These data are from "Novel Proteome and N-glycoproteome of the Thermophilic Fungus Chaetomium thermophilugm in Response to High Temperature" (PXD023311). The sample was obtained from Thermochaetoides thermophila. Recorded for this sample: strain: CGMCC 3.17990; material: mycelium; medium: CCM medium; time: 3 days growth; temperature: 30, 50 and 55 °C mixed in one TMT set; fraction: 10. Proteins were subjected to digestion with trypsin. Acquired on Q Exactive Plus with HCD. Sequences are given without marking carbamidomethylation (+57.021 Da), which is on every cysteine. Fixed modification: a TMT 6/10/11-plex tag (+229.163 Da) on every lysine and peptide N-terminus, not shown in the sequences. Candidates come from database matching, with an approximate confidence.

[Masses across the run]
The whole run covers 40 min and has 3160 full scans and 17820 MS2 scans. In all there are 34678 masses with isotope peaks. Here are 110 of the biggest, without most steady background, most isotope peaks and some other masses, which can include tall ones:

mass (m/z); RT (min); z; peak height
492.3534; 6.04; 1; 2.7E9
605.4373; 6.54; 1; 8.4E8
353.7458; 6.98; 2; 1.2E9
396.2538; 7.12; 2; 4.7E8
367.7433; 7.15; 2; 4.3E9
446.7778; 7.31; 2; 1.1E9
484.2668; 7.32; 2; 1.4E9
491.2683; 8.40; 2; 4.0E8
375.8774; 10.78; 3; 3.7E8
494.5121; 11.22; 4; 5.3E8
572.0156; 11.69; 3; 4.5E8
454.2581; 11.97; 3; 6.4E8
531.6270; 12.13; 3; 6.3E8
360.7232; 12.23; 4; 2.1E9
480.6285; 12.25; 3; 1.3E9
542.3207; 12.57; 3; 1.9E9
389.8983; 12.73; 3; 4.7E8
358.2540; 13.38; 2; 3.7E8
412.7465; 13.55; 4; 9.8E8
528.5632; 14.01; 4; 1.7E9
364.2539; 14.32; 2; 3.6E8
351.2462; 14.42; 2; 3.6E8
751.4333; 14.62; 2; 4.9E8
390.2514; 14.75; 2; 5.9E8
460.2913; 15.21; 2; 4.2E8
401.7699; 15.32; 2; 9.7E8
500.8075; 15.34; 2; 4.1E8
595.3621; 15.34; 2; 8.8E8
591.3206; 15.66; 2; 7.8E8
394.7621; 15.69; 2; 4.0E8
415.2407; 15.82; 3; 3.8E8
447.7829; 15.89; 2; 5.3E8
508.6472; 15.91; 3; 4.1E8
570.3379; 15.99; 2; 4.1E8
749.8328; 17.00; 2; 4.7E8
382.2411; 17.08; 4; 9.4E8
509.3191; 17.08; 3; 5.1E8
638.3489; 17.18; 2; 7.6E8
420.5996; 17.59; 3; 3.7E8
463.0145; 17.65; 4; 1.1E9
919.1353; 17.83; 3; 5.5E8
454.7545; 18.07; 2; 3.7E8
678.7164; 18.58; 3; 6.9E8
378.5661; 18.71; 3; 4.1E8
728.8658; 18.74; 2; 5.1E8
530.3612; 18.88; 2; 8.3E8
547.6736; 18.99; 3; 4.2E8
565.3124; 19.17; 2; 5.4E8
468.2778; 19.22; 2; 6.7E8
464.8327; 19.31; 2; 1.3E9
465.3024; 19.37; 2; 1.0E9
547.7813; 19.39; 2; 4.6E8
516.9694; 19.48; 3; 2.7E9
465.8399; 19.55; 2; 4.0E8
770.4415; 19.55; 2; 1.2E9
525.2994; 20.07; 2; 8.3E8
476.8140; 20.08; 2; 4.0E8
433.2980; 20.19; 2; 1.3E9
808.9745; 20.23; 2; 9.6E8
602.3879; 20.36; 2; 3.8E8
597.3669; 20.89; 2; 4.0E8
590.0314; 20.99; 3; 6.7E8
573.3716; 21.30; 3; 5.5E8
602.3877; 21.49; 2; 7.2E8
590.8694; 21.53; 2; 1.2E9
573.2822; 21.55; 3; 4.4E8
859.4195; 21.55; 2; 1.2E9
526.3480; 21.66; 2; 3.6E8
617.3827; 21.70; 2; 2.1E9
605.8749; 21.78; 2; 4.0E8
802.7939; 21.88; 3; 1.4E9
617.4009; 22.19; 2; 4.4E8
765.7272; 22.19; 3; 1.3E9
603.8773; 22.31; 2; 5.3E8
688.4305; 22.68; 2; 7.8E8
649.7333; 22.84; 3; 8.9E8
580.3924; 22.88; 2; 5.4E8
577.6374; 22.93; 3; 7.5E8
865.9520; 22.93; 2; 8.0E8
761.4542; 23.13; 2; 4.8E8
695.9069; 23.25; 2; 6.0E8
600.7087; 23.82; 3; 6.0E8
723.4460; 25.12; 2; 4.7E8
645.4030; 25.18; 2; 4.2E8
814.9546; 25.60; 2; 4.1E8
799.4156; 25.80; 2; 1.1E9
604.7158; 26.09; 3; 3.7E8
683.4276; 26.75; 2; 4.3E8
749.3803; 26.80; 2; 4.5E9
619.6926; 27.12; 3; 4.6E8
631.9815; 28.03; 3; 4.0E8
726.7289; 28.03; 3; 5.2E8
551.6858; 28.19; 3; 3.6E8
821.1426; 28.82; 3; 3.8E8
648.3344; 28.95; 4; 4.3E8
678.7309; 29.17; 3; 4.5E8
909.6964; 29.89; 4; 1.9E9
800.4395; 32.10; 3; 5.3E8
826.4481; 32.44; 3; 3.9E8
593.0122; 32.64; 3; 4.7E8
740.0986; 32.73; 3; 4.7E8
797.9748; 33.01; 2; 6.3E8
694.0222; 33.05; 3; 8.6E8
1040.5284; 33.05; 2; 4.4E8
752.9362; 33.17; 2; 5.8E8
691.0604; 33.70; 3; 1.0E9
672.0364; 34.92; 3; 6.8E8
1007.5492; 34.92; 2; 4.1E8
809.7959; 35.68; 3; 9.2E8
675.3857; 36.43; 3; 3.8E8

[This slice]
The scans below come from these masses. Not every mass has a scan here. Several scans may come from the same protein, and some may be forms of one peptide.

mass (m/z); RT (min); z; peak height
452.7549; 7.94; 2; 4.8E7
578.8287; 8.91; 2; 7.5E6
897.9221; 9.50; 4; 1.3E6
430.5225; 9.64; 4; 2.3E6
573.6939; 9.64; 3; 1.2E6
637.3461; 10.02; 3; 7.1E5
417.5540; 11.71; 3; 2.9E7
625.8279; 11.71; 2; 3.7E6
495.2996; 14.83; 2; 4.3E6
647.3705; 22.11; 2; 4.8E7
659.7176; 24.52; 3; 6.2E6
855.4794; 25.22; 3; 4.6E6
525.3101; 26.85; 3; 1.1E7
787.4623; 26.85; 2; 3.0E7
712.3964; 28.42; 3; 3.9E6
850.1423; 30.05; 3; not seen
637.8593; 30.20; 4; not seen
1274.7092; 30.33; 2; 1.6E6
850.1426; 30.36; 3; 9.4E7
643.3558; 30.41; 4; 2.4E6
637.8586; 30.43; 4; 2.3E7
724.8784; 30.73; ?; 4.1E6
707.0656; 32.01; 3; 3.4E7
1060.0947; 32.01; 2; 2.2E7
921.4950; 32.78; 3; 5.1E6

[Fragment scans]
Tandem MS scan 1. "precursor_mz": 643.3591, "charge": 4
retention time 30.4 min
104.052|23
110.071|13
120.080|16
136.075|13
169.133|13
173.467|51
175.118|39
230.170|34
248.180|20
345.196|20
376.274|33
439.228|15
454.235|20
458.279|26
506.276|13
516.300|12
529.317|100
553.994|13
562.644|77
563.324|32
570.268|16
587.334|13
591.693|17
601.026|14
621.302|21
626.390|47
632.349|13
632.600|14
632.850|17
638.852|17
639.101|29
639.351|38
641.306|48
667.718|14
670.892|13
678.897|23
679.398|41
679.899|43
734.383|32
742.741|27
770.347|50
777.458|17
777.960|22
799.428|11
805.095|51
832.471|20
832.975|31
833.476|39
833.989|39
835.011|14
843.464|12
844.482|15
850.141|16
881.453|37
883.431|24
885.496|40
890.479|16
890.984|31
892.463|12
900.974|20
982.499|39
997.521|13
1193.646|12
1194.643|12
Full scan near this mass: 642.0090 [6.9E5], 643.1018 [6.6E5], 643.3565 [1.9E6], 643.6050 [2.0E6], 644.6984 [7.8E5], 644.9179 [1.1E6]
What it could be: no reliable match

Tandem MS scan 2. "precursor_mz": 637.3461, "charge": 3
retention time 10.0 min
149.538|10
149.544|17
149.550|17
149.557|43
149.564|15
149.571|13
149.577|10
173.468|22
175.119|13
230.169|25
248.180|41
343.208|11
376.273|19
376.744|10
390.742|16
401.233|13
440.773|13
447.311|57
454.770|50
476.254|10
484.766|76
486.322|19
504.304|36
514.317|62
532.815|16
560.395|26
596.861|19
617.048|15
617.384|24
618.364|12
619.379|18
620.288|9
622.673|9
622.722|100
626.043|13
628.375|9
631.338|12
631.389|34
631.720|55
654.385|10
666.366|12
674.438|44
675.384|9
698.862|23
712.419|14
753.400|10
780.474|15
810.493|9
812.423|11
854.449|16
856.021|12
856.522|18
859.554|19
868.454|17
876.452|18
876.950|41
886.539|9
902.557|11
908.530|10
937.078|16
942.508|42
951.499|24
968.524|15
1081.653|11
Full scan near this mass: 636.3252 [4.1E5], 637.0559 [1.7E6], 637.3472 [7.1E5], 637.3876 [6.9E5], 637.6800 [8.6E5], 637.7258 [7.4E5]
What it could be:
  GNIPTTEPTSPSRPAR	0.90
From: N-acetyltransferase-like protein (CTHT_0064840, G0SG30, Chaetomium thermophilum)
Interpreted peaks:
y1	175.119
whole tag	230.169
y3	343.208
b2	401.233
y9-NH3^2	476.254
y9^2	484.766
a3	486.322
b3	514.317
prec-H2O^3	631.338
y6-NH3	666.366
y13^2	698.862
b5	712.419
y7-NH3	753.400
y15^2	812.423
y8-NH3	854.449
b15^2	868.454
b7	942.508
y9-NH3	951.499
y9	968.524

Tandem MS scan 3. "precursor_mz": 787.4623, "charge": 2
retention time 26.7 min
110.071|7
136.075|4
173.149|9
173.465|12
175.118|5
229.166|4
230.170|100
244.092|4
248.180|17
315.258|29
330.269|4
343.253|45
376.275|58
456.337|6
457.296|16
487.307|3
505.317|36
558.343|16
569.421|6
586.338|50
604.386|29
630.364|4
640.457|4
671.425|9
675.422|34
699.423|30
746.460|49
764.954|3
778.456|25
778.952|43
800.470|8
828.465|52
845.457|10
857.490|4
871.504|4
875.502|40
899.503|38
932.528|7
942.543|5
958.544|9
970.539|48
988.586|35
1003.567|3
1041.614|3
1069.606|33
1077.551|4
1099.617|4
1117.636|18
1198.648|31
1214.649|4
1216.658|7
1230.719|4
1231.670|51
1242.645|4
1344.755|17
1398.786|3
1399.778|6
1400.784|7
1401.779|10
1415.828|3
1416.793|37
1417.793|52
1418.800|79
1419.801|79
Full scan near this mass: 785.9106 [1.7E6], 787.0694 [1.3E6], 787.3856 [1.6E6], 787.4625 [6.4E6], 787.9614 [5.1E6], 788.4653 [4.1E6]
What it could be:
  INELEAAVEK	0.99
From: Nuclear segregation protein (Bfr1)-like protein (CTHT_0030150, G0S3P7, Chaetomium thermophilum)
Interpreted peaks:
whole tag	230.170
internal NE	244.092
a1	315.258
b1	343.253
y1	376.275
b2	457.296
y2-H2O	487.307
y2	505.317
a3	558.343
b3	586.338
y3	604.386
a4	671.425
y4	675.422
b4	699.423
y5	746.460
prec-H2O^2	778.456
prec-NH3^2	778.952
a5	800.470
b5	828.465
y6-H2O	857.490
a6	871.504
y6	875.502
b6	899.503
a7	942.543
b7	970.539
y7	988.586
a8	1041.614
b8	1069.606
y8-H2O	1099.617
y8	1117.636
b9	1198.648
y9-NH3	1214.649
y9	1231.670

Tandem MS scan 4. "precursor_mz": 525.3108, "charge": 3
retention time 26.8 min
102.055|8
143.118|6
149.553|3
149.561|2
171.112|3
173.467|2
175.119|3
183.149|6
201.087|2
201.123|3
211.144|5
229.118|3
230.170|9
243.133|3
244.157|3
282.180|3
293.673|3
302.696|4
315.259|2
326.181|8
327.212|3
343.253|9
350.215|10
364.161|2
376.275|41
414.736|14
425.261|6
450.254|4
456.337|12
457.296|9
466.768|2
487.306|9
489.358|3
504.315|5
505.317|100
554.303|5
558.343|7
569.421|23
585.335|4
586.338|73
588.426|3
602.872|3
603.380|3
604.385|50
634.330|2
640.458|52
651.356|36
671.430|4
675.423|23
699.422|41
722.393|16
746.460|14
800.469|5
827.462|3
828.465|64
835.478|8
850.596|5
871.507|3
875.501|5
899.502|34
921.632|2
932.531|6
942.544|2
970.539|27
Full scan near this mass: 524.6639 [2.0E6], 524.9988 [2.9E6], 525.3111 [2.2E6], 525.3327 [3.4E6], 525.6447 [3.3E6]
The same neutral mass as scan 3, at another charge and at about the same time. Shared peaks include that scan's b6, b7, y1, y2, y3, y4, y5 and y6.
What it could be:
  INELEAAVEK	0.99
From: Nuclear segregation protein (Bfr1)-like protein (CTHT_0030150, G0S3P7, Chaetomium thermophilum)
Interpreted peaks:
imm E	102.055
internal AV-CO	143.118
internal AV	171.112
internal EA	201.087
internal VE-CO	201.123
internal VE	229.118
whole tag	230.170
internal EL	243.133
y2-H2O^2	244.157
y3^2	302.696
a1	315.259
b1	343.253
y1	376.275
b2	457.296
y2-H2O	487.306
y2	505.317
a3	558.343
b3	586.338
y3	604.385
a4	671.430
y4	675.423
b4	699.422
y5	746.460
a5	800.469
b5	828.465
a6	871.507
y6	875.501
b6	899.502
a7	942.544
b7	970.539
Likely also present: LLLAPLAPEHIR/3 at m/z 524.66, with y1 175.119, y3 425.261, b2 456.337, y4 554.303, b3 569.421, b4 640.458, y5 651.356, y6 722.393, y7 835.478, b6 850.596, b7 921.632, y8 932.531

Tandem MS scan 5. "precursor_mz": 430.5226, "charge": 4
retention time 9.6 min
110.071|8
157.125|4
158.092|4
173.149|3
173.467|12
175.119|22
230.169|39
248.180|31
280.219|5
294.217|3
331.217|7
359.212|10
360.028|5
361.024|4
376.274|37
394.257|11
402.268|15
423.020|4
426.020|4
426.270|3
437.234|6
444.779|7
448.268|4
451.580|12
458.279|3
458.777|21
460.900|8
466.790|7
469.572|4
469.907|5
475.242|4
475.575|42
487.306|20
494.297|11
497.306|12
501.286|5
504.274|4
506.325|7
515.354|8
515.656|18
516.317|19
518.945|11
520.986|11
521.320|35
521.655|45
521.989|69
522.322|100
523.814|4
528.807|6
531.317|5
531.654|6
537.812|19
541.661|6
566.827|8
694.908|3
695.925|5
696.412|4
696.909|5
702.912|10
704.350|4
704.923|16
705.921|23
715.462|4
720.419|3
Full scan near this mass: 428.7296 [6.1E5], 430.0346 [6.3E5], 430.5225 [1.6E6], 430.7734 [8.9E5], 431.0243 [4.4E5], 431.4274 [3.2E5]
What it could be:
  KAEEASLKR	0.99
From: Pre-mRNA-splicing factor SYF2 (CTHT_0024880, G0S5N3, Chaetomium thermophilum)
Interpreted peaks:
y1-NH3	158.092
y1	175.119
whole tag	230.169
b1^2	294.217
b3^2	394.257
y5^2	402.268
prec-H2O^4	426.020
prec-NH3^4	426.270
y6-NH3^2	458.279
b4^2	458.777
y6^2	466.790
b5^2	494.297
y2-NH3	515.354
b8^3	515.656
b6-H2O^2	528.807
b6^2	537.812
y8^2	566.827
y4-NH3	715.462

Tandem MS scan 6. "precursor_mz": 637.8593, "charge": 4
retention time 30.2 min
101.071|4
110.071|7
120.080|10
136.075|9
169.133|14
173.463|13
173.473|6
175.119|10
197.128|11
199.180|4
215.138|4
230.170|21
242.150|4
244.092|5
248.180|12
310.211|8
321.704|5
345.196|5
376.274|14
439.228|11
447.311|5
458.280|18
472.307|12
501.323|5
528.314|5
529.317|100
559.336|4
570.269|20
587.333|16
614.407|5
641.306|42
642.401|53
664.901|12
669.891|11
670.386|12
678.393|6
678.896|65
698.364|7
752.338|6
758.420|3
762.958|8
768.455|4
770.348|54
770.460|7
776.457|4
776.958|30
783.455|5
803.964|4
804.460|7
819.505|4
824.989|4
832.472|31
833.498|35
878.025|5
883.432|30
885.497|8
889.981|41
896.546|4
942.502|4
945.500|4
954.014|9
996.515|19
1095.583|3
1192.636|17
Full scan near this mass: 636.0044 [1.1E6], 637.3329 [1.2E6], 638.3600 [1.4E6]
What it could be:
  DLALQDGGKPVLIEAMTYR	0.99
From: 2-oxoisovalerate dehydrogenase subunit alpha (CTHT_0043530, G0S8V2, Chaetomium thermophilum)
Interpreted peaks:
imm Q	101.071
imm Y	136.075
internal PV-CO	169.133
y1	175.119
internal PV	197.128
whole tag	230.170
internal LQ	242.150
internal QD	244.092
internal PVL	310.211
b1	345.196
y3	439.228
b2	458.280
internal GGK	472.307
a3	501.323
b3	529.317
y4	570.269
internal DGGK	587.333
a4	614.407
y5	641.306
b4	642.401
b9-H2O^2	669.891
b9-NH3^2	670.386
b9^2	678.896
y6-H2O	752.338
y6	770.348
b5	770.460
b11^2	776.958
y12^2	803.964
y12^2 13C	804.460
b12-NH3^2	824.989
y13^2	832.472
b12^2	833.498
y7	883.432
y14^2	889.981
b7	942.502
y15-NH3^2	945.500
y15^2	954.014
y8	996.515
y9	1095.583
y10	1192.636

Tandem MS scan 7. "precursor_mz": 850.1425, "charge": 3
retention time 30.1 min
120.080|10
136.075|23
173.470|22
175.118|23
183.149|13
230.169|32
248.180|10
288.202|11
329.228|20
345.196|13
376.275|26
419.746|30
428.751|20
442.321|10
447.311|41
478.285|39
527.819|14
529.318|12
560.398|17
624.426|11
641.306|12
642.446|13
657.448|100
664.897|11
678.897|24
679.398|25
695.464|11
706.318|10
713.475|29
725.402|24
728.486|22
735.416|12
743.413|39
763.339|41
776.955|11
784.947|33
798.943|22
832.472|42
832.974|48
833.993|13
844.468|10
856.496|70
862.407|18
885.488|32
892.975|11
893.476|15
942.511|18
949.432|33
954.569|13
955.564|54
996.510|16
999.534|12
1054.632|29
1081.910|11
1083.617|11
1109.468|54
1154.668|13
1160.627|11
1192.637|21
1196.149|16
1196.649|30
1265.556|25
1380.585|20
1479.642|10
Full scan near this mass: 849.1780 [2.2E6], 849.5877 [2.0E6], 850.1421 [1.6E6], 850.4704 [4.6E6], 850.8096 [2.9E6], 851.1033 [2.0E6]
The same neutral mass as scan 6, in a different charge state and at about the same time. Recurring here: that scan's b7, b9^2, b11^2, y1, y5, y8, y10 and y13^2.
What it could be:
  DLALQDGGKPVLIEAMTYR	0.99
From: 2-oxoisovalerate dehydrogenase subunit alpha (CTHT_0043530, G0S8V2, Chaetomium thermophilum)
Interpreted peaks:
imm Y	136.075
y1	175.118
whole tag	230.169
b1	345.196
b3	529.318
y5	641.306
b9^2	678.897
b9^2 13C	679.398
y18^3	735.416
b11^2	776.955
y13^2	832.472
y13^2 13C	832.974
prec-NH3^3	844.468
b6	885.488
b7	942.511
b14^2	954.569
y8	996.510
b8	999.534
y10	1192.637

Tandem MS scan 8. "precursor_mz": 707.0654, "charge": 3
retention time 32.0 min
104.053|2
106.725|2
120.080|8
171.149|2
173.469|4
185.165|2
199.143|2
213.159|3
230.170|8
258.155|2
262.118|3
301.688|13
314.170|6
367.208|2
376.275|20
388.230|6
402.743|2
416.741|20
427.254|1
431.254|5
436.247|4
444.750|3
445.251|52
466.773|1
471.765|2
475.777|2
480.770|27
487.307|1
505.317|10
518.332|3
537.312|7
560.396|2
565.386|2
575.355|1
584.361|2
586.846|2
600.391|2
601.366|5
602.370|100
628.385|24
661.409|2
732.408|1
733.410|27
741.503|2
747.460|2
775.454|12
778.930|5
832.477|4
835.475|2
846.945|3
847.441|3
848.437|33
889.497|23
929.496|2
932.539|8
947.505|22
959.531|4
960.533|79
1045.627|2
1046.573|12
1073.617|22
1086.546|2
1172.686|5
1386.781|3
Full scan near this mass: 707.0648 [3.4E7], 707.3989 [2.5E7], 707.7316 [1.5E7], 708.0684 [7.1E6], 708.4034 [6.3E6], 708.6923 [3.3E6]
What it could be:
  STPLFGGAIVVDMPEK	0.99
From: Uncharacterized protein (CTHT_0017570, G0S2K7, Chaetomium thermophilum)
Interpreted peaks:
imm M	104.053
imm F	120.080
internal VV-CO	171.149
internal IV-CO	185.165
internal VV	199.143
internal IV	213.159
whole tag	230.170
internal FGG	262.118
y3^2	301.688
internal VVD	314.170
y4^2	367.208
y1	376.275
internal IVVD	427.254
a3	487.307
y2	505.317
y3-H2O	584.361
a4	600.391
y3	602.370
b4	628.385
y4	733.410
a5	747.460
b5	775.454
b6	832.477
y5	848.437
b7	889.497
y6-H2O	929.496
a8	932.539
y6	947.505
b8	960.533
a9	1045.627
y7	1046.573
b9	1073.617
b10	1172.686
b12	1386.781

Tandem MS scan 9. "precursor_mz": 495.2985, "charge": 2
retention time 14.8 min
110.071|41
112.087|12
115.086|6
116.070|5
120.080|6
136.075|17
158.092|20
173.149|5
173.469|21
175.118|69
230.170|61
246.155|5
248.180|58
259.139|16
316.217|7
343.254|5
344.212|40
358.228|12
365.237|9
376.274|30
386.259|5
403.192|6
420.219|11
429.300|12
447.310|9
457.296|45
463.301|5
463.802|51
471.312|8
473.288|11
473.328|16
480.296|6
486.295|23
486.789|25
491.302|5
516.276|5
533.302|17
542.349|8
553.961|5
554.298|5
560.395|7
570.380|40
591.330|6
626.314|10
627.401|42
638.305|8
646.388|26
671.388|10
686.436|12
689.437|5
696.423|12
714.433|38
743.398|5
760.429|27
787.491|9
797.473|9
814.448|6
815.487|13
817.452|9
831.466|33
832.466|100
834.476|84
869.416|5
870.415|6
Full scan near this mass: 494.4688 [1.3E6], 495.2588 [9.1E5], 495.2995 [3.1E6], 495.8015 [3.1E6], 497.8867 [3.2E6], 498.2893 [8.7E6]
What it could be:
  NLLGSTR	0.99
From: Pre-mRNA-splicing factor CWC24 (CTHT_0011920, G0S108, Chaetomium thermophilum)
Interpreted peaks:
imm R-NH3	112.087
y1-NH3	158.092
y1	175.118
whole tag	230.170
y2-NH3	259.139
a1	316.217
b1	344.212
y4-NH3	403.192
y4	420.219
a2	429.300
b2	457.296
prec-H2O^2	486.295
prec-NH3^2	486.789
y5-NH3	516.276
y5	533.302
b3	570.380
b4	627.401
y6	646.388
a5	686.436
b5-H2O	696.423
b5	714.433
a6	787.491
b6-H2O	797.473
b6	815.487

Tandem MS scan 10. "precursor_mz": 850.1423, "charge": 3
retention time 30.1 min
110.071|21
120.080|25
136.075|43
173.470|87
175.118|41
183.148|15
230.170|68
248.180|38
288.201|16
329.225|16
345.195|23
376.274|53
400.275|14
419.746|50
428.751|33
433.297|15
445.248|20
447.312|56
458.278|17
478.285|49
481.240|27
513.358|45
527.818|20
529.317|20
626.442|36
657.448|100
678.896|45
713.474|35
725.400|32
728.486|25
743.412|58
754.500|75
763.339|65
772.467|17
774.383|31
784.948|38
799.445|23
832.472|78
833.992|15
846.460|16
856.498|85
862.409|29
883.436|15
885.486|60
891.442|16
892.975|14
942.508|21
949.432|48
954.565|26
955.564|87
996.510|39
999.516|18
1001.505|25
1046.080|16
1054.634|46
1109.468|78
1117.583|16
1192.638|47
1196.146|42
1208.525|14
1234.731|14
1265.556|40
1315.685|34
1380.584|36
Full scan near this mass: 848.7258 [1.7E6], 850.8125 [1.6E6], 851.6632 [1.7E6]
The same precursor as scan 7 and at about the same time. Recurring here: scan 7's b7, b8, b9^2, b14^2, y1, y8, y10 and y13^2.
What it could be:
  DLALQDGGKPVLIEAMTYR	0.99
From: 2-oxoisovalerate dehydrogenase subunit alpha (CTHT_0043530, G0S8V2, Chaetomium thermophilum)
Interpreted peaks:
imm Y	136.075
y1	175.118
whole tag	230.170
b1	345.195
b2	458.278
b3	529.317
b9^2	678.896
y13^2	832.472
y7	883.436
b6	885.486
b7	942.508
b14^2	954.565
y8	996.510
b8	999.516
y17^2	1046.080
y10	1192.638

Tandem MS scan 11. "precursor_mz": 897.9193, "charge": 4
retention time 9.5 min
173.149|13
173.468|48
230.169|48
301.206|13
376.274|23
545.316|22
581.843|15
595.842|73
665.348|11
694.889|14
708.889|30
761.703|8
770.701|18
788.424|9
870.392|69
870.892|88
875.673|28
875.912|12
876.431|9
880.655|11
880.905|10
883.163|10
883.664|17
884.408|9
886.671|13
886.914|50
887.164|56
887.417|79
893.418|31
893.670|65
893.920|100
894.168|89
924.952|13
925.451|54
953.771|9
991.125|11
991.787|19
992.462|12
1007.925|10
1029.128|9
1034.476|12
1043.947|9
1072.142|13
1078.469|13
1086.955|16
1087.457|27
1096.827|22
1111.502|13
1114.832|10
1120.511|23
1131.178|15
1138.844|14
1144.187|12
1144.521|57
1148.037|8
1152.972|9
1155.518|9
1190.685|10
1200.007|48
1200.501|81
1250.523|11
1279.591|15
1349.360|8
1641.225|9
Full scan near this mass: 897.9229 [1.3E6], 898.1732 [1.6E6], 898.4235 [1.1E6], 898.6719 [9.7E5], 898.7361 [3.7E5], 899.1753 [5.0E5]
What it could be:
  ASTENKTPESACDCGSRPANACTCEK	0.90
From: DUF7871 domain-containing protein (CTHT_0044590, G0S953, Chaetomium thermophilum)
Interpreted peaks:
whole tag	230.169
b1	301.206
y1	376.274
b6^2	545.316
b7^2	595.842
y3	665.348
b9^2	708.889
b17^3	770.701
y13^2	870.392
y13^2 13C	870.892
prec-H2O^4	893.418
prec-NH3^4	893.670
prec-NH3^4 13C	893.920
prec-NH3^4 13C2	894.168
b13^2	925.451
y22^3	991.125
y15^2	1007.925
y17^2	1086.955
y17^2 13C	1087.457
y25^3	1096.827
y7	1111.502
b7	1190.685
y19^2	1200.007
y19^2 13C	1200.501
y20^2	1250.523
y9	1279.591

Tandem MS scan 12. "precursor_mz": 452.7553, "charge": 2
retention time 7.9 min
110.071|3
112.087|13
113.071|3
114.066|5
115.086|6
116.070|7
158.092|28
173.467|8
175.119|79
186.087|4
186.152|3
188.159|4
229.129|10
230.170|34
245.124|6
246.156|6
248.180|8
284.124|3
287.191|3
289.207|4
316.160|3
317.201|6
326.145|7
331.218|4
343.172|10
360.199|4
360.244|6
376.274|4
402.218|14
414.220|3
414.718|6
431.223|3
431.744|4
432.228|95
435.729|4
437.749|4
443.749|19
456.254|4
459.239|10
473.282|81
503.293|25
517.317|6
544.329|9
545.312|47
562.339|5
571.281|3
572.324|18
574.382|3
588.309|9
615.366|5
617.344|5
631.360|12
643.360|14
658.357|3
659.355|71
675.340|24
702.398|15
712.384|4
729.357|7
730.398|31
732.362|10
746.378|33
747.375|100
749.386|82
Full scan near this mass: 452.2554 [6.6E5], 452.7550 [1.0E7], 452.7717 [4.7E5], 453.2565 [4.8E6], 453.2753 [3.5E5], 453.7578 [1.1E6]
What it could be:
  GDGIASR	0.95
From: 2-oxoisovalerate dehydrogenase subunit alpha (CTHT_0043530, G0S8V2, Chaetomium thermophilum)
Interpreted peaks:
imm R-NH3	112.087
y1-NH3	158.092
y1	175.119
whole tag	230.170
y2-NH3	245.124
b1	287.191
y3-NH3	316.160
b2	402.218
prec-H2O^2	443.749
b3	459.239
y5	503.293
a4	544.329
b4	572.324
a5	615.366
b5	643.360
a6	702.398
b6-H2O	712.384
b6	730.398

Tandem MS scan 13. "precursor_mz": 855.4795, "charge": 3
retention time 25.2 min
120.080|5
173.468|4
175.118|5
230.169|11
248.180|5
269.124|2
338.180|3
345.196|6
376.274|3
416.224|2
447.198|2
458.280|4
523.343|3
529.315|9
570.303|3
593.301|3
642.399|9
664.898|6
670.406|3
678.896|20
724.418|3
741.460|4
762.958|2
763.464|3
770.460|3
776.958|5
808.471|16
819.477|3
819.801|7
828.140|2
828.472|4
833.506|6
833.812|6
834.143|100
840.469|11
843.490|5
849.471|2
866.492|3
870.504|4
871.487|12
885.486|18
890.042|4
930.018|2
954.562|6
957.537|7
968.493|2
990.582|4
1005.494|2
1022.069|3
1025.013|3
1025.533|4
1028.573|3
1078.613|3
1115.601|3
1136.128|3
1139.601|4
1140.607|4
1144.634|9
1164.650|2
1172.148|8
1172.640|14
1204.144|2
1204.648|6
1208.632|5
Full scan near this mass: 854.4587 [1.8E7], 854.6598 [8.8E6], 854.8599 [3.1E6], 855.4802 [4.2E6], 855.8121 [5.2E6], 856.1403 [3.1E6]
Compared with scan 6, this peptide measures about 16.01 Da heavier. Shared peaks include that scan's b2, b3, b4, b5, b9^2, b11^2, b12^2 and y1. Shifted by that mass, divided by the ion's charge: scan 6's y10 to 1208.632, y13^2 to 840.469.
What it could be:
  DLALQDGGKPVLIEAM(+15.99)TYR	0.90
From: 2-oxoisovalerate dehydrogenase subunit alpha (CTHT_0043530, G0S8V2, Chaetomium thermophilum)
Interpreted peaks:
y1	175.118
whole tag	230.169
y2	338.180
b1	345.196
b2	458.280
b3	529.315
y5-CH4SO	593.301
b4	642.399
b9^2	678.896
b5	770.460
b11^2	776.958
y13-CH4SO^2	808.471
b12^2	833.506
prec-CH4SO^3	834.143
y13^2	840.469
prec-H2O^3	849.471
b6	885.486
b13^2	890.042
b14^2	954.562
y10-CH4SO	1144.634
y10	1208.632

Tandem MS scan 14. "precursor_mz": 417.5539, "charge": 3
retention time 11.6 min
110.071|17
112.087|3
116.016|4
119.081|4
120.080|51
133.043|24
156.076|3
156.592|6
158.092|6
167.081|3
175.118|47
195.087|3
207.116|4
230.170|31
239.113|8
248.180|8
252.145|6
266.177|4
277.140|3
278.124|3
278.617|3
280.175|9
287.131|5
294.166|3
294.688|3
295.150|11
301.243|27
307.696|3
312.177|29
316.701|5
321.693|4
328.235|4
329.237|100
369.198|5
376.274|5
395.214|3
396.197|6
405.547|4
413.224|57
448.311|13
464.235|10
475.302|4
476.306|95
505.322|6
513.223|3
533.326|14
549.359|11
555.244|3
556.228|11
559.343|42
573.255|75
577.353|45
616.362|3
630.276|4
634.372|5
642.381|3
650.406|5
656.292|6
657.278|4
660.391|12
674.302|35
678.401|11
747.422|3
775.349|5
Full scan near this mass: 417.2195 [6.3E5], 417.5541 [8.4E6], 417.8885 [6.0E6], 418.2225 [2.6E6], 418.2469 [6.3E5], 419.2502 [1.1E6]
What it could be:
  VFTTCTHR	0.99
From: G domain-containing protein (CTHT_0071850, G0SFR6, Chaetomium thermophilum)
Interpreted peaks:
imm H	110.071
imm R-NH3	112.087
imm F	120.080
imm C(cam)	133.043
y2^2	156.592
y1-NH3	158.092
y1	175.118
y3^2	207.116
whole tag	230.170
internal TH	239.113
y4-H2O^2	278.124
y4-NH3^2	278.617
y4^2	287.131
y2-H2O	294.166
y2-NH3	295.150
a1	301.243
y2	312.177
b1	329.237
y3-H2O	395.214
y3-NH3	396.197
y3	413.224
a2	448.311
b2	476.306
a3	549.359
y4-H2O	555.244
y4-NH3	556.228
b3-H2O	559.343
y4	573.255
b3	577.353
a4	650.406
y5-H2O	656.292
y5-NH3	657.278
b4-H2O	660.391
y5	674.302
b4	678.401
y6	775.349

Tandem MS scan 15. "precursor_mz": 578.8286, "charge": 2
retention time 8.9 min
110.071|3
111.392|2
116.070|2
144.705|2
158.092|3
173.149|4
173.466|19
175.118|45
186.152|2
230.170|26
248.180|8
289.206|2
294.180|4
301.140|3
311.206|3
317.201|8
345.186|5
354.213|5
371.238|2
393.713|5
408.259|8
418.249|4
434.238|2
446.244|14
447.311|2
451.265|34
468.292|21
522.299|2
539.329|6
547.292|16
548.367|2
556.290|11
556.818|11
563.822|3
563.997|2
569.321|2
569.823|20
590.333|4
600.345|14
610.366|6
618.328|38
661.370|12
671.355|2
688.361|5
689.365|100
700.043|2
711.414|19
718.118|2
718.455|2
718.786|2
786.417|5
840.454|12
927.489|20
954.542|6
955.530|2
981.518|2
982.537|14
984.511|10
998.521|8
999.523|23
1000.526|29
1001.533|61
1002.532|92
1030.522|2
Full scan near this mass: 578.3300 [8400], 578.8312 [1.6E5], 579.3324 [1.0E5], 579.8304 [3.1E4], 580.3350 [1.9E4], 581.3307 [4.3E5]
What it could be:
  SETAAPPVR	0.99
From: Gag1-like clamp domain-containing protein (CTHT_0004930, G0RY03, Chaetomium thermophilum)
Interpreted peaks:
y1-NH3	158.092
y1	175.118
whole tag	230.170
a1	289.206
internal PPV	294.180
b1	317.201
y3-NH3	354.213
y3	371.238
a2	418.249
b2	446.244
y4-NH3	451.265
y4	468.292
y5-NH3	522.299
y5	539.329
b3	547.292
prec-H2O^2	569.823
a4	590.333
y6	610.366
b4	618.328
a5	661.370
b5-H2O	671.355
b5	689.365
y7	711.414
b6	786.417
y8	840.454
a8	954.542
b8	982.537

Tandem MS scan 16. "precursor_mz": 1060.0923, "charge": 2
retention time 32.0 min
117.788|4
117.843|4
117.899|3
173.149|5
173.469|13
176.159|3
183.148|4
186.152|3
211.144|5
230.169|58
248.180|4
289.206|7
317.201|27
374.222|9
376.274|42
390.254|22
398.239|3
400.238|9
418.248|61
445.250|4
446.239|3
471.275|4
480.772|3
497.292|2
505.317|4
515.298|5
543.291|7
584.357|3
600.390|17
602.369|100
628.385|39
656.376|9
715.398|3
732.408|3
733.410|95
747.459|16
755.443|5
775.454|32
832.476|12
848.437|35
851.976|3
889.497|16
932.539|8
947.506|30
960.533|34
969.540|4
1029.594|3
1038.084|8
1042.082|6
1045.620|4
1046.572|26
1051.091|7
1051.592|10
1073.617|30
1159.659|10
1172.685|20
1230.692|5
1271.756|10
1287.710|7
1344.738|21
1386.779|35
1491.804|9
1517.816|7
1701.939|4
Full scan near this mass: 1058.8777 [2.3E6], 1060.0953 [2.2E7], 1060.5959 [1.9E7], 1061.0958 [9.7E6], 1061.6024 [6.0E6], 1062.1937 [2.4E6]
The same neutral mass as scan 8, in a different charge state and at about the same time. The peaks in common include scan 8's b12, y1, y2, y3, y4, y5, y6 and y7.
What it could be:
  STPLFGGAIVVDMPEK	0.99
From: Uncharacterized protein (CTHT_0017570, G0S2K7, Chaetomium thermophilum)
Interpreted peaks:
internal PL-CO	183.148
internal PL	211.144
whole tag	230.169
a1	289.206
b1	317.201
y1	376.274
a2	390.254
b2-H2O	400.238
b2	418.248
b3-H2O	497.292
y2	505.317
b3	515.298
internal PLFGGA	543.291
y3-H2O	584.357
a4	600.390
y3	602.369
b4	628.385
y4-H2O	715.398
y4	733.410
a5	747.459
b5	775.454
b6	832.476
y5	848.437
b7	889.497
a8	932.539
y6	947.506
b8	960.533
a9	1045.620
y7	1046.572
prec-H2O^2	1051.091
prec-H2O^2 13C	1051.592
b9	1073.617
y8	1159.659
b10	1172.685
y9	1230.692
b11	1271.756
y10	1287.710
y11	1344.738
b12	1386.779
y12	1491.804
b13	1517.816
y14	1701.939

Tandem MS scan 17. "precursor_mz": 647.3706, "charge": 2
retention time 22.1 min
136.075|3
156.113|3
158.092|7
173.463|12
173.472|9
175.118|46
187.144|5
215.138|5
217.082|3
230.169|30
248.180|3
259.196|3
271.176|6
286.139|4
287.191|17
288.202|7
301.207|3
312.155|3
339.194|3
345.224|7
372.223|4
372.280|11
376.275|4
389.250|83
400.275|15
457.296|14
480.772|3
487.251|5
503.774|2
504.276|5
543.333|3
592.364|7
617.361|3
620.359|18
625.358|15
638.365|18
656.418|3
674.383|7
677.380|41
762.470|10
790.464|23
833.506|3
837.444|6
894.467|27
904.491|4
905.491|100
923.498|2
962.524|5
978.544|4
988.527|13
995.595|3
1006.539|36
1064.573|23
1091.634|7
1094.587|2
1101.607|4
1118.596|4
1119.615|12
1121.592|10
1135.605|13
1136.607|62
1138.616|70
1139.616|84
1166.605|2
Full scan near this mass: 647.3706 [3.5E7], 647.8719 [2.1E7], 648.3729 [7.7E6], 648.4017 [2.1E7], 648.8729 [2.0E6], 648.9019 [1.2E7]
What it could be:
  GLGYGIDTIR	0.99
From: 2-oxoisovalerate dehydrogenase subunit alpha (CTHT_0043530, G0S8V2, Chaetomium thermophilum)
Interpreted peaks:
imm Y	136.075
y1-NH3	158.092
y1	175.118
internal TI-CO	187.144
internal TI	215.138
internal DT	217.082
whole tag	230.169
a1	259.196
y2-NH3	271.176
internal GID	286.139
b1	287.191
y2	288.202
y3-NH3	372.223
a2	372.280
y3	389.250
b2	400.275
b3	457.296
y4-NH3	487.251
y4	504.276
a4	592.364
y5	617.361
b4	620.359
prec-H2O^2	638.365
y6	674.383
b5	677.380
a6	762.470
b6	790.464
y7	837.444
y8	894.467
b7	905.491
a8	978.544
b8-H2O	988.527
b8	1006.539
a9	1091.634
b9-H2O	1101.607
b9	1119.615

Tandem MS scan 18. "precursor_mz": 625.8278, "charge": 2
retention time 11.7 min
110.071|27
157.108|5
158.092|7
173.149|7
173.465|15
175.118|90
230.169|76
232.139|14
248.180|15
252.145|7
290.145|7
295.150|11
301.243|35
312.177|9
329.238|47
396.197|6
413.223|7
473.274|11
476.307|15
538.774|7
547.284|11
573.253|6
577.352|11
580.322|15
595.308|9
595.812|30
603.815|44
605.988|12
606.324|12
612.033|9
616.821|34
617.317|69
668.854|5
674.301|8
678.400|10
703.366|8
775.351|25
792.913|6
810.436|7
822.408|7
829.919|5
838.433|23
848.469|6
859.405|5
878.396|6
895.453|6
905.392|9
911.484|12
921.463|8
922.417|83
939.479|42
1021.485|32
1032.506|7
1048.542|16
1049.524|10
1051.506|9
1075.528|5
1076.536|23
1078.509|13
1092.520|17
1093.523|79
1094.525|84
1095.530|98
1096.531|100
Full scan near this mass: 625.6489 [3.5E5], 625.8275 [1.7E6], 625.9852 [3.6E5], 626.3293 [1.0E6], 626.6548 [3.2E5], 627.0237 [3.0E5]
The same neutral mass as scan 14, at another charge and at about the same time. The peaks in common include that scan's b3, b4, y1, y2, y3, y4, y5 and y6.
What it could be:
  VFTTCTHR	0.99
From: G domain-containing protein (CTHT_0071850, G0SFR6, Chaetomium thermophilum)
Interpreted peaks:
imm H	110.071
y1-H2O	157.108
y1-NH3	158.092
y1	175.118
whole tag	230.169
y2-NH3	295.150
a1	301.243
y2	312.177
b1	329.238
y3-NH3	396.197
y3	413.223
b2	476.307
b7^2	538.774
y4	573.253
b3	577.352
prec-H2O^2	616.821
prec-NH3^2	617.317
y5	674.301
b4	678.400
y6	775.351
a5	810.436
b5	838.433
y7-NH3	905.392
a6	911.484
b6-H2O	921.463
y7	922.417
b6	939.479
a7	1048.542
b7	1076.536

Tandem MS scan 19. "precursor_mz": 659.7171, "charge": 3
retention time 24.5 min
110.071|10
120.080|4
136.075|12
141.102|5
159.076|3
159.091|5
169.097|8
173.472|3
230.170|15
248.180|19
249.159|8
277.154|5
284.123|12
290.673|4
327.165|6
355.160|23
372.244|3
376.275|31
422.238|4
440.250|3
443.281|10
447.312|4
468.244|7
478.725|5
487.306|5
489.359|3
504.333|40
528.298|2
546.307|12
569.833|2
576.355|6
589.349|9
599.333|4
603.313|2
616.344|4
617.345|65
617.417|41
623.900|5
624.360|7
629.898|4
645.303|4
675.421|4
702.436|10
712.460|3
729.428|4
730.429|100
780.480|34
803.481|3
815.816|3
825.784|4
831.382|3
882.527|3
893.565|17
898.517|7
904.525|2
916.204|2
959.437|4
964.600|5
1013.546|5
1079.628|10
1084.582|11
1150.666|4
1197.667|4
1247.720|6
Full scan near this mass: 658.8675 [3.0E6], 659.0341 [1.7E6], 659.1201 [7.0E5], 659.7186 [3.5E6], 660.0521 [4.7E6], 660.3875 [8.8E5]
What it could be:
  TAGSAIPAN(+0.98)ALYLQK	0.99
From: Mannose-1-phosphate guanyltransferase (CTHT_0063970, G0SEJ5, Chaetomium thermophilum)
Interpreted peaks:
imm Y	136.075
internal PA-CO	141.102
internal SA	159.076
internal PA	169.097
whole tag	230.170
internal LY-CO	249.159
internal LY	277.154
internal PAN(+0.98)	284.123
internal PAN(+0.98)A	355.160
y1	376.275
internal PAN(+0.98)AL	468.244
y2-NH3	487.306
y2	504.333
b4-H2O	528.298
b4	546.307
a5	589.349
b5-H2O	599.333
b5	617.345
y3	617.417
y9^2	624.360
a6	702.436
b6	730.429
y4	780.480
y5	893.565
b8	898.517
y6	964.600
b9	1013.546
y7	1079.628
b10	1084.582
y8	1150.666
b11	1197.667
y9	1247.720

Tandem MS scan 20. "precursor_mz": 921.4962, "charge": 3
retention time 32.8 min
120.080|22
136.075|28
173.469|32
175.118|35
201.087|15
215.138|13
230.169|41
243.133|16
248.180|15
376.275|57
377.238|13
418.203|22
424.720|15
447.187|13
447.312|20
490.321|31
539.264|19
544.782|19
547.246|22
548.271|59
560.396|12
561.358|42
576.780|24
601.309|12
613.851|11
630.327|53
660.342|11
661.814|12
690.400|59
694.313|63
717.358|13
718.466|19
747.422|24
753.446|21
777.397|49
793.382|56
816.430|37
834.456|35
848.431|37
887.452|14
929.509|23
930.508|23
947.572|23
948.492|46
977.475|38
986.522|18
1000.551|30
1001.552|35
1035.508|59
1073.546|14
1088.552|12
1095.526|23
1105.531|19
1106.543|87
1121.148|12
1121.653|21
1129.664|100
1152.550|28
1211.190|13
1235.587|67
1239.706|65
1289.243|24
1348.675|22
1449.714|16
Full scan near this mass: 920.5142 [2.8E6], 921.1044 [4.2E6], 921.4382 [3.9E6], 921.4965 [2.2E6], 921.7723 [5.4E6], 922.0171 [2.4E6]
What it could be:
  LSFYM(+15.99)VSAGEEAVSVGTASALAK	0.90
From: 2-oxoisovalerate dehydrogenase subunit alpha (CTHT_0043530, G0S8V2, Chaetomium thermophilum)
Interpreted peaks:
imm F	120.080
imm Y	136.075
whole tag	230.169
y1	376.275
y2	447.312
y3	560.396
y5	718.466
b5	887.452
y18-H2O^2	929.509
y8	947.572
b6	986.522
b7	1073.546

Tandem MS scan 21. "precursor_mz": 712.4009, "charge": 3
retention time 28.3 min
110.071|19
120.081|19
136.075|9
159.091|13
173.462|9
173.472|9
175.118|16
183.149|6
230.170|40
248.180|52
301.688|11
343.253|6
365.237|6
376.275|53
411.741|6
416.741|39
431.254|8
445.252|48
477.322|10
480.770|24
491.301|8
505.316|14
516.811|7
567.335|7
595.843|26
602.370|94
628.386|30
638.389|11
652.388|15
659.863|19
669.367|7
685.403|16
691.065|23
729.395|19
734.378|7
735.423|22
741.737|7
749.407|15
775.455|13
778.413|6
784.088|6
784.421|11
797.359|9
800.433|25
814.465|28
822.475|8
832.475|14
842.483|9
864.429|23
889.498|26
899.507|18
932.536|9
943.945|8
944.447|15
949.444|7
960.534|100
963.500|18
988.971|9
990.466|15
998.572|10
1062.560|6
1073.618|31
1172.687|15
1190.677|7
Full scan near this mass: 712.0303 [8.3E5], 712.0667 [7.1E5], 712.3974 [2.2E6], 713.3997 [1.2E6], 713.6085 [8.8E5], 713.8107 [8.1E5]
Relative to scan 8, this peptide measures about 16.01 Da heavier. Recurring here: that scan's b7, b8, b9, b10, y1, y2, y3 and y3^2. Moved by the same mass: that scan's y4 to 749.407, y5 to 864.429, y6 to 963.500, y7 to 1062.560.
What it could be:
  STPLFGGAIVVDM(+15.99)PEK	0.90
From: Uncharacterized protein (CTHT_0017570, G0S2K7, Chaetomium thermophilum)
Interpreted peaks:
imm F	120.081
whole tag	230.170
y3^2	301.688
y1	376.275
y2	505.316
y3	602.370
b4	628.386
y4-CH4SO	685.403
prec-CH4SO^3	691.065
y4	749.407
b5	775.455
y5-CH4SO	800.433
b6-H2O	814.465
b6	832.475
y5	864.429
b7	889.498
y6-CH4SO	899.507
a8	932.536
b8	960.534
y6	963.500
y7-CH4SO	998.572
y7	1062.560
b9	1073.618
b10	1172.687

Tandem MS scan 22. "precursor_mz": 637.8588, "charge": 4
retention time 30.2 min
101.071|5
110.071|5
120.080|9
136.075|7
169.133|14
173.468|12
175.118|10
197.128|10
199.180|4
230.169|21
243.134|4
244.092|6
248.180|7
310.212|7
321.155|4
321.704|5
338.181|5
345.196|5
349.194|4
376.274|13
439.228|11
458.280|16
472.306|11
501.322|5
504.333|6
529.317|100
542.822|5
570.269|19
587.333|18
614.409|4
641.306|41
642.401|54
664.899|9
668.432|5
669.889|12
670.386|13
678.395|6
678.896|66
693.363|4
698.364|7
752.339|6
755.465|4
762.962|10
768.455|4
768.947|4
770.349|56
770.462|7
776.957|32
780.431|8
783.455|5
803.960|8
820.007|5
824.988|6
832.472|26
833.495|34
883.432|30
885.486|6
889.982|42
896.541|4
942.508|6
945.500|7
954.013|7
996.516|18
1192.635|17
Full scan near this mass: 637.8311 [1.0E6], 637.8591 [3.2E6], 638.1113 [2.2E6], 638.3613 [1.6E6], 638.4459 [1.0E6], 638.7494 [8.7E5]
Same neutral mass as scan 7, in a different charge state and at about the same time. Recurring here: scan 7's b7, b9^2, b11^2, y1, y5, y8, y10 and y13^2.
What it could be:
  DLALQDGGKPVLIEAMTYR	0.99
From: 2-oxoisovalerate dehydrogenase subunit alpha (CTHT_0043530, G0S8V2, Chaetomium thermophilum)
Interpreted peaks:
imm Q	101.071
imm Y	136.075
internal PV-CO	169.133
y1	175.118
internal PV	197.128
whole tag	230.169
internal IE	243.134
internal QD	244.092
internal PVL	310.212
y5^2	321.155
y2	338.181
b1	345.196
y3	439.228
b2	458.280
internal GGK	472.306
a3	501.322
b3	529.317
y4	570.269
internal DGGK	587.333
a4	614.409
y5	641.306
b4	642.401
b9-H2O^2	669.889
b9-NH3^2	670.386
b9^2	678.896
y6-H2O	752.339
y6	770.349
b5	770.462
b11^2	776.957
y12^2	803.960
b12-NH3^2	824.988
y13^2	832.472
b12^2	833.495
y7	883.432
b6	885.486
y14^2	889.982
b7	942.508
y15-NH3^2	945.500
y15^2	954.013
y8	996.516
y10	1192.635

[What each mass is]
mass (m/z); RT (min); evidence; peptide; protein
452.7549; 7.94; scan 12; GDGIASR; 2-oxoisovalerate dehydrogenase subunit alpha (G0S8V2)
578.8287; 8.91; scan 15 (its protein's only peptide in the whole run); SETAAPPVR; Gag1-like clamp domain-containing protein (G0RY03) (rests on one peptide)
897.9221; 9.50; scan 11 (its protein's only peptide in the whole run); ASTENKTPESACDCGSRPANACTCEK; DUF7871 domain-containing protein (G0S953) (rests on one peptide)
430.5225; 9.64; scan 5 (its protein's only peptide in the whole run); KAEEASLKR; Pre-mRNA-splicing factor SYF2 (G0S5N3) (rests on one peptide)
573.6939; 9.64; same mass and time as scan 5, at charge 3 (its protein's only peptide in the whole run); KAEEASLKR; Pre-mRNA-splicing factor SYF2 (G0S5N3) (rests on one peptide)
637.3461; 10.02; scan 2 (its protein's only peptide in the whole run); GNIPTTEPTSPSRPAR; N-acetyltransferase-like protein (G0SG30) (rests on one peptide)
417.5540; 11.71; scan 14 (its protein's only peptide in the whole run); VFTTCTHR; G domain-containing protein (G0SFR6) (rests on one peptide)
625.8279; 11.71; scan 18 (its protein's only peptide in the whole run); VFTTCTHR; G domain-containing protein (G0SFR6) (rests on one peptide)
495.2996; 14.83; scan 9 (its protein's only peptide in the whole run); NLLGSTR; Pre-mRNA-splicing factor CWC24 (G0S108) (rests on one peptide)
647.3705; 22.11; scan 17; GLGYGIDTIR; 2-oxoisovalerate dehydrogenase subunit alpha (G0S8V2)
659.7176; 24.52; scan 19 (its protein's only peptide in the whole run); TAGSAIPAN(+0.98)ALYLQK; Mannose-1-phosphate guanyltransferase (G0SEJ5) (rests on one peptide)
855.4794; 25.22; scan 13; DLALQDGGKPVLIEAM(+15.99)TYR; 2-oxoisovalerate dehydrogenase subunit alpha (G0S8V2)
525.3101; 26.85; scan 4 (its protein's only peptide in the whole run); INELEAAVEK; Nuclear segregation protein (Bfr1)-like protein (G0S3P7) (rests on one peptide)
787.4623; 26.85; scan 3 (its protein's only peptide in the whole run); INELEAAVEK; Nuclear segregation protein (Bfr1)-like protein (G0S3P7) (rests on one peptide)
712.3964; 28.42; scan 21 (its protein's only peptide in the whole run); STPLFGGAIVVDM(+15.99)PEK; Uncharacterized protein (G0S2K7) (rests on one peptide)
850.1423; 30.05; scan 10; DLALQDGGKPVLIEAMTYR; 2-oxoisovalerate dehydrogenase subunit alpha (G0S8V2)
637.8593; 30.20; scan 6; DLALQDGGKPVLIEAMTYR; 2-oxoisovalerate dehydrogenase subunit alpha (G0S8V2)
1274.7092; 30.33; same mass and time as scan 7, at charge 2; DLALQDGGKPVLIEAMTYR; 2-oxoisovalerate dehydrogenase subunit alpha (G0S8V2)
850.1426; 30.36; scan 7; DLALQDGGKPVLIEAMTYR; 2-oxoisovalerate dehydrogenase subunit alpha (G0S8V2)
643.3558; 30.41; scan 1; unknown; -
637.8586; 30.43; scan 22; DLALQDGGKPVLIEAMTYR; 2-oxoisovalerate dehydrogenase subunit alpha (G0S8V2)
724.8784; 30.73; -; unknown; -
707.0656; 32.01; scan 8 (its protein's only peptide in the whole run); STPLFGGAIVVDMPEK; Uncharacterized protein (G0S2K7) (rests on one peptide)
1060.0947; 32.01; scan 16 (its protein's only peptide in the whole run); STPLFGGAIVVDMPEK; Uncharacterized protein (G0S2K7) (rests on one peptide)
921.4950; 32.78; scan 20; LSFYM(+15.99)VSAGEEAVSVGTASALAK; 2-oxoisovalerate dehydrogenase subunit alpha (G0S8V2)

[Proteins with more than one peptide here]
- Scans 6, 7, 10, 12, 13, 17, 20 and 22: 4 peptides of 2-oxoisovalerate dehydrogenase subunit alpha (CTHT_0043530, G0S8V2, Chaetomium thermophilum). These scans cover residues 133-155, 292-308 and 326-344 of its 508 residues.